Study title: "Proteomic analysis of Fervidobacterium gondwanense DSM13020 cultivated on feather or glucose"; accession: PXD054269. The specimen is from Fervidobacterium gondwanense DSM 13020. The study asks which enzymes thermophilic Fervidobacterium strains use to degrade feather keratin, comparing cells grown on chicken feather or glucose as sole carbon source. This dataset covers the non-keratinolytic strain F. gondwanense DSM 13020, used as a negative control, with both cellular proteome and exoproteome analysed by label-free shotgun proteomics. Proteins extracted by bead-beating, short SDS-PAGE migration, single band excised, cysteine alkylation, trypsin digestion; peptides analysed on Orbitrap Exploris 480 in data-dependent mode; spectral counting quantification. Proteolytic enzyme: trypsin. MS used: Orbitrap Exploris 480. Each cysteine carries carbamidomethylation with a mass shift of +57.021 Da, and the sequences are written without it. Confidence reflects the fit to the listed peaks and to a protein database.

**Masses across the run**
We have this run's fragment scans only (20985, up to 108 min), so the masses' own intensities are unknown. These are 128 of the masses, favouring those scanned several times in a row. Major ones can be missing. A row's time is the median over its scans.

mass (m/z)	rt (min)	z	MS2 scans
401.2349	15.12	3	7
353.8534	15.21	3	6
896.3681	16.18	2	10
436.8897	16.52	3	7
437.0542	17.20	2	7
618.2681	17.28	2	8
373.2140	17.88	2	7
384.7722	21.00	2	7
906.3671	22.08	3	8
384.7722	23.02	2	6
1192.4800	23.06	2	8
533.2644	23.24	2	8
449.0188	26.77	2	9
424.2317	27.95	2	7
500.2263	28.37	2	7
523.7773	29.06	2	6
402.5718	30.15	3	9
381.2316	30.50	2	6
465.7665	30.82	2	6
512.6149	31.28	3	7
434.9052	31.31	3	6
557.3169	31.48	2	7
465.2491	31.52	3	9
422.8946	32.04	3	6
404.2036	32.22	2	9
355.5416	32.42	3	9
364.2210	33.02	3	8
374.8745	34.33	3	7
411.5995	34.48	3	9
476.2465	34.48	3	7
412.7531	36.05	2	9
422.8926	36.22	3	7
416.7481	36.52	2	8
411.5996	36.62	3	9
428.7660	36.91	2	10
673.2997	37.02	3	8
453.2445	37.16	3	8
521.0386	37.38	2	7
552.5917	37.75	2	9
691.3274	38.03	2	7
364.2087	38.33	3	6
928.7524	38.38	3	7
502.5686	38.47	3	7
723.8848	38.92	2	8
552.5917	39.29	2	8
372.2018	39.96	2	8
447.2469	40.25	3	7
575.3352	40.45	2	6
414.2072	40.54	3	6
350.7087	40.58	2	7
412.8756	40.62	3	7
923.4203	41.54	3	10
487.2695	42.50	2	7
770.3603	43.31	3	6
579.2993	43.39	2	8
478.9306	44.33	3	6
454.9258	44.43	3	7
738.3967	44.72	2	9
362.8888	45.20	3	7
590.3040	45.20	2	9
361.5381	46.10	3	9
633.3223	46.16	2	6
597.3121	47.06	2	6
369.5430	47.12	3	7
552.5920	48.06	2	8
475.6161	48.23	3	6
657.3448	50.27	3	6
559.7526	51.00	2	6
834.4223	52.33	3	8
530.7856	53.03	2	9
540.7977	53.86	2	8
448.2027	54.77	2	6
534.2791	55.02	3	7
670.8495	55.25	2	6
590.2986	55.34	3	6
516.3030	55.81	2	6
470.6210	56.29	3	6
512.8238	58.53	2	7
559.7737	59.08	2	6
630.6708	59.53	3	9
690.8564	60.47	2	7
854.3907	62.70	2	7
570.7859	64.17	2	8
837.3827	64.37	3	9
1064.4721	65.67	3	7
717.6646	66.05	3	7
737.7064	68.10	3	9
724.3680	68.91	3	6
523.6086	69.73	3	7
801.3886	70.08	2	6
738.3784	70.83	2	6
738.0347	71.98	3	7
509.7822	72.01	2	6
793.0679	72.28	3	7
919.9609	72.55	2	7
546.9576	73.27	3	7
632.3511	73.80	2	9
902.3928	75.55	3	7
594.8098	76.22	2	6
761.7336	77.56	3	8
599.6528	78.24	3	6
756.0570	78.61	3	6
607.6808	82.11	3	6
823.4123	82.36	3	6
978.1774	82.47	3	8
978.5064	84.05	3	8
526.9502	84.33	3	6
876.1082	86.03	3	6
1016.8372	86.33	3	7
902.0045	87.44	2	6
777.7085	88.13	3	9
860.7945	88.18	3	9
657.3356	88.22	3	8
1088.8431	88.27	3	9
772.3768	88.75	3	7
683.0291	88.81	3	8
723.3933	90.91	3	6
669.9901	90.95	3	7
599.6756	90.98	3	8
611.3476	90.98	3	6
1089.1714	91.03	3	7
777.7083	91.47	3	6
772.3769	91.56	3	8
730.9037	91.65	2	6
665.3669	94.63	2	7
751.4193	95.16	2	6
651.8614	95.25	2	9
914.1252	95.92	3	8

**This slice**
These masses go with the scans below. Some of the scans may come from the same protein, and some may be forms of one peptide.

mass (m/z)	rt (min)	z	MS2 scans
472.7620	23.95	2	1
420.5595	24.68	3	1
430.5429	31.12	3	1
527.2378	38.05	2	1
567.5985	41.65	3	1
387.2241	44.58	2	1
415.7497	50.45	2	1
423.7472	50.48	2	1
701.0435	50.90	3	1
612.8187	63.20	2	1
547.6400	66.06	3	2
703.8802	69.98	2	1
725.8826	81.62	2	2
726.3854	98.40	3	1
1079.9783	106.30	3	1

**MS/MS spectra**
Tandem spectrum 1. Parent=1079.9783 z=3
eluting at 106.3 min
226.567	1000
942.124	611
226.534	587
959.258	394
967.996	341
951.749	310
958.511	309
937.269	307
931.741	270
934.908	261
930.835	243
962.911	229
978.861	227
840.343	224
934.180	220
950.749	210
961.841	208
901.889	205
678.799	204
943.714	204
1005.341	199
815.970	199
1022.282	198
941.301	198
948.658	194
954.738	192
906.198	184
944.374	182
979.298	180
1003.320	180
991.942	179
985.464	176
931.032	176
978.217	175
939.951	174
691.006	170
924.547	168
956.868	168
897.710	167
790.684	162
Rank 1: no confident match

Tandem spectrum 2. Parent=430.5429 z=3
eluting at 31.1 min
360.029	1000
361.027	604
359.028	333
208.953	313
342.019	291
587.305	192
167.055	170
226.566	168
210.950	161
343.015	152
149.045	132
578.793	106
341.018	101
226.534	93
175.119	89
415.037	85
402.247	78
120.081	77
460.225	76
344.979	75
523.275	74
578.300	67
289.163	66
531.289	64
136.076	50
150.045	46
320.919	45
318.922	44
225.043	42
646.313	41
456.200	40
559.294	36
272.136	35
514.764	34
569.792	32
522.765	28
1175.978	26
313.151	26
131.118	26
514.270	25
Rank 1: NHGFFQVGNNR (confidence 90%)
Protein: dTDP-4-amino-4,6-dideoxygalactose transaminase (SAMN02745226_02003, A0A1M7THM4)
Marked peaks:
* 175.119 = y1
* 289.163 = y2
* 460.225 = y4
* 559.294 = y5
* 456.200 = b4
* 272.136 = y2-17
* 120.081 = imm(F)

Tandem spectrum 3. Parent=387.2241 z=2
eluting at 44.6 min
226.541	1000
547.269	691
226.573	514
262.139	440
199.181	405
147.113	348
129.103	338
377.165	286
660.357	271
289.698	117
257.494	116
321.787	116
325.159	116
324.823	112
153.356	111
Rank 1: ILGIDDK (confidence 99%)
Protein: Imidazolonepropionase (SAMN02745226_00719, A0A1M7SBW6)
Marked peaks:
* 147.113 = y1
* 262.139 = y2
* 377.165 = y3
* 547.269 = y5
* 660.357 = y6
* 129.103 = y1-18
* 199.181 = a2

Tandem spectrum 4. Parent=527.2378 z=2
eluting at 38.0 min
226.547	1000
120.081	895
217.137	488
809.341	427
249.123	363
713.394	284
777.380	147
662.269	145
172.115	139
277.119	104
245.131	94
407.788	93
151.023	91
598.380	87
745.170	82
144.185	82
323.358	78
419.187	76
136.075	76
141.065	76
Rank 1: MIFNEDRE (confidence 90%)
Protein: dTDP-4-amino-4,6-dideoxygalactose transaminase (SAMN02745226_02003, A0A1M7THM4)
Marked peaks:
* 419.187 = y3
* 662.269 = y5
* 809.341 = y6
* 245.131 = b2
* 217.137 = a2
* 120.081 = imm(F)

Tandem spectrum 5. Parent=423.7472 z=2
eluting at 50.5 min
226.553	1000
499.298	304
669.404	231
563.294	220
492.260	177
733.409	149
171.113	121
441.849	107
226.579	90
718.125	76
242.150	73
Rank 1: LGIAAVM[+15.9949]R (confidence 99%)
Protein: Imidazolonepropionase (SAMN02745226_00719, A0A1M7SBW6)
Marked peaks:
* 492.260 = y4
* 563.294 = y5
* 733.409 = y7
* 171.113 = b2
* 499.298 = y5-64
* 669.404 = y7-64
* 242.150 = GIA internal

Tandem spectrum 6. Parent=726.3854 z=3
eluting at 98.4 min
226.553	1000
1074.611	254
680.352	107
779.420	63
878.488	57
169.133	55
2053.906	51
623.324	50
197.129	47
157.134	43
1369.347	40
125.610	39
Rank 1: IADYLAENNVPVVVGPFGFR (confidence 90%)
Protein: Imidazolonepropionase (SAMN02745226_00719, A0A1M7SBW6)
Marked peaks:
* 623.324 = y5
* 680.352 = y6
* 779.420 = y7
* 878.488 = y8
* 1074.611 = y10
* 157.134 = a2

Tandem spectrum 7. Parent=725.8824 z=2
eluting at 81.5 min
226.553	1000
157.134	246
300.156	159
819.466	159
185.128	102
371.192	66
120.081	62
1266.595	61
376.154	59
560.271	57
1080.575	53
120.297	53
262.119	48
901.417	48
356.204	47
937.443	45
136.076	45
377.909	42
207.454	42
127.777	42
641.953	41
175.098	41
Rank 1: AIDAFNPYDIAIK (confidence 90%)
Protein: Imidazolonepropionase (SAMN02745226_00719, A0A1M7SBW6)
Marked peaks:
* 819.466 = y7
* 1080.575 = y9
* 185.128 = b2
* 300.156 = b3
* 371.192 = b4
* 157.134 = a2
* 376.154 = PYD internal
* 560.271 = PYDIA internal
* 120.081 = imm(F)
* 136.076 = imm(Y)

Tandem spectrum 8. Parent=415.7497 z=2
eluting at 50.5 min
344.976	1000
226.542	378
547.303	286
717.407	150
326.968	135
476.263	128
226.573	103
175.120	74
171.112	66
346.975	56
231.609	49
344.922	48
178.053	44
Compared with scan 5, this peptide measures about 16.00 Da lighter. Recurring here: that scan's b2. Shifted by that mass: scan 5's y4 to 476.263, y5 to 547.303, y7 to 717.407.
Rank 1: LGIAAVMR (confidence 99%)
Protein: Imidazolonepropionase (SAMN02745226_00719, A0A1M7SBW6)
Marked peaks:
* 175.120 = y1
* 476.263 = y4
* 547.303 = y5
* 717.407 = y7
* 171.112 = b2

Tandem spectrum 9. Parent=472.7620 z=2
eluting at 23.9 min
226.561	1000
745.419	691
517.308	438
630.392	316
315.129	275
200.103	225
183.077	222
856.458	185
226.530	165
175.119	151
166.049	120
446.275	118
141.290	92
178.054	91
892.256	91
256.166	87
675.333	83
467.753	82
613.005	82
Rank 1: AQDIATAVR (confidence 99%)
Protein: Imidazolonepropionase (SAMN02745226_00719, A0A1M7SBW6)
Marked peaks:
* 175.119 = y1
* 446.275 = y4
* 517.308 = y5
* 630.392 = y6
* 745.419 = y7
* 200.103 = b2
* 315.129 = b3
* 856.458 = y8-17
* 183.077 = b2-17

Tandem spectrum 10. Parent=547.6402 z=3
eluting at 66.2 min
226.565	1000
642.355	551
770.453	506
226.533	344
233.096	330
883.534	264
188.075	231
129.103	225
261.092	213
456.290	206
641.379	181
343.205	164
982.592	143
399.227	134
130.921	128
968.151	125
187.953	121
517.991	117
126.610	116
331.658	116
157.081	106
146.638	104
Rank 1: MEVGELVLKGEIPAR (confidence 99%)
Protein: Imidazolonepropionase (SAMN02745226_00719, A0A1M7SBW6)
Marked peaks:
* 343.205 = y3
* 456.290 = y4
* 642.355 = y6
* 770.453 = y7
* 883.534 = y8
* 982.592 = y9
* 641.379 = y12^2
* 261.092 = b2
* 233.096 = a2

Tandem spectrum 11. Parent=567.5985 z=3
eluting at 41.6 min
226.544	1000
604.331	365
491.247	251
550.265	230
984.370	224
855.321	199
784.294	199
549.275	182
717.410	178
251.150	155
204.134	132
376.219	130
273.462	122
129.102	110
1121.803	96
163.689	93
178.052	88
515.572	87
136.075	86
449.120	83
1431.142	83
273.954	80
Rank 1: HLECEDAEIIDATGK (confidence 99%)
Protein: Imidazolonepropionase (SAMN02745226_00719, A0A1M7SBW6)
Marked peaks:
* 204.134 = y2
* 376.219 = y4
* 491.247 = y5
* 604.331 = y6
* 717.410 = y7
* 251.150 = b2
* 784.294 = b6
* 855.321 = b7
* 984.370 = b8
* 129.102 = y1-18

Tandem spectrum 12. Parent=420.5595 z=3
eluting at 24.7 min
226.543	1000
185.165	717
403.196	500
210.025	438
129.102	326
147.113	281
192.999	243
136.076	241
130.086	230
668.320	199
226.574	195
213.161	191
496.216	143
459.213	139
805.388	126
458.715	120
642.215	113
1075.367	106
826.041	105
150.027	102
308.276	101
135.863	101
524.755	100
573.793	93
Rank 1: LVIEHGTEAYK (confidence 99%)
Protein: Imidazolonepropionase (SAMN02745226_00719, A0A1M7SBW6)
Marked peaks:
* 147.113 = y1
* 668.320 = y6
* 805.388 = y7
* 403.196 = y7^2
* 573.793 = y10^2
* 213.161 = b2
* 129.102 = y1-18
* 130.086 = y1-17
* 458.715 = y8-18^2
* 185.165 = a2
* 136.076 = imm(Y)
* 459.213 = y8-18^2 iso1

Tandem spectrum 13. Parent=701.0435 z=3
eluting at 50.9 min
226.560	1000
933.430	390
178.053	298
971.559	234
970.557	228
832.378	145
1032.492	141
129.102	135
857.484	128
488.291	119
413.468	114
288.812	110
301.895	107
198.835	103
Rank 1: KVITTAEGGLVVTNDDEIAR (confidence 90%)
Protein: dTDP-4-amino-4,6-dideoxygalactose transaminase (SAMN02745226_02003, A0A1M7THM4)
Marked peaks:
* 488.291 = y4
* 832.378 = y7
* 933.430 = y8
* 1032.492 = y9
* 857.484 = b9
* 970.557 = b10
* 971.559 = b10 iso1

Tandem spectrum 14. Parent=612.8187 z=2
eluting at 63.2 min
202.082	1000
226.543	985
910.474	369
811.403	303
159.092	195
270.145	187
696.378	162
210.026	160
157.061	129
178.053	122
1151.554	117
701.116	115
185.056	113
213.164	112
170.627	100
Rank 1: SNIVDYCILK (confidence 90%)
Protein: Imidazolonepropionase (SAMN02745226_00719, A0A1M7SBW6)
Marked peaks:
* 696.378 = y5
* 811.403 = y6
* 910.474 = y7
* 202.082 = b2
* 185.056 = b2-17

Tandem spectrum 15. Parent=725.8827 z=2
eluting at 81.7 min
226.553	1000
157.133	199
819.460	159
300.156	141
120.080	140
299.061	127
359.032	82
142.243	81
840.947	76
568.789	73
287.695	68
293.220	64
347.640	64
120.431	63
Rank 1: AIDAFNPYDIAIK (confidence 60%)
Protein: Imidazolonepropionase (SAMN02745226_00719, A0A1M7SBW6), if the peptide is right
Marked peaks:
* 819.460 = y7
* 300.156 = b3
* 157.133 = a2
* 120.080 = imm(F)

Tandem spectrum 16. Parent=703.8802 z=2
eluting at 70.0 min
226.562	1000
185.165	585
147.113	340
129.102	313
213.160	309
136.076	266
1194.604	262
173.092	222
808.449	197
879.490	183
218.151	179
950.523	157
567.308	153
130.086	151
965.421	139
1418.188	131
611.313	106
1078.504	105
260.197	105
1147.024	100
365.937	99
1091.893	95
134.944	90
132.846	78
Rank 1: VIEDAAGALGSLYK (confidence 90%)
Protein: dTDP-4-amino-4,6-dideoxygalactose transaminase (SAMN02745226_02003, A0A1M7THM4)
Marked peaks:
* 147.113 = y1
* 567.308 = y5
* 808.449 = y8
* 879.490 = y9
* 950.523 = y10
* 1194.604 = y12
* 213.160 = b2
* 129.102 = y1-18
* 130.086 = y1-17
* 185.165 = a2
* 136.076 = imm(Y)

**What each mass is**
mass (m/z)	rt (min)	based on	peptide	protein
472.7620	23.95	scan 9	AQDIATAVR	Imidazolonepropionase (A0A1M7SBW6)
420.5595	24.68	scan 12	LVIEHGTEAYK	Imidazolonepropionase (A0A1M7SBW6)
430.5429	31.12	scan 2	NHGFFQVGNNR	dTDP-4-amino-4,6-dideoxygalactose transaminase (A0A1M7THM4)
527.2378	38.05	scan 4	MIFNEDRE	dTDP-4-amino-4,6-dideoxygalactose transaminase (A0A1M7THM4)
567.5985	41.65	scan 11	HLECEDAEIIDATGK	Imidazolonepropionase (A0A1M7SBW6)
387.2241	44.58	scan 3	ILGIDDK	Imidazolonepropionase (A0A1M7SBW6)
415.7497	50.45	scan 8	LGIAAVMR	Imidazolonepropionase (A0A1M7SBW6)
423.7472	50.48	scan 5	LGIAAVM[+15.9949]R	Imidazolonepropionase (A0A1M7SBW6)
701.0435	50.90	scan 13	KVITTAEGGLVVTNDDEIAR	dTDP-4-amino-4,6-dideoxygalactose transaminase (A0A1M7THM4)
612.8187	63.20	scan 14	SNIVDYCILK	Imidazolonepropionase (A0A1M7SBW6)
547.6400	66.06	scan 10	MEVGELVLKGEIPAR	Imidazolonepropionase (A0A1M7SBW6)
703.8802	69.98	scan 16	VIEDAAGALGSLYK	dTDP-4-amino-4,6-dideoxygalactose transaminase (A0A1M7THM4)
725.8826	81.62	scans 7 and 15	AIDAFNPYDIAIK	Imidazolonepropionase (A0A1M7SBW6)
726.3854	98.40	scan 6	IADYLAENNVPVVVGPFGFR	Imidazolonepropionase (A0A1M7SBW6)
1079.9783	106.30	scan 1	not assigned	-

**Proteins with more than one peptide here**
- Scans 2, 4, 13 and 16: 4 peptides of dTDP-4-amino-4,6-dideoxygalactose transaminase (SAMN02745226_02003, A0A1M7THM4). These scans cover residues 151-164, 183-202, 209-219 and 366-373 of its 373 residues.
- Scans 3, 5, 6, 7, 8, 9, 10, 11, 12 and 14: 9 peptides of Imidazolonepropionase (SAMN02745226_00719, A0A1M7SBW6). These scans cover residues 35-49, 88-100, 131-140, 168-175, 205-219, 225-233, 242-272 and 337-343 of its 386 residues. Scan 15 may belong here too.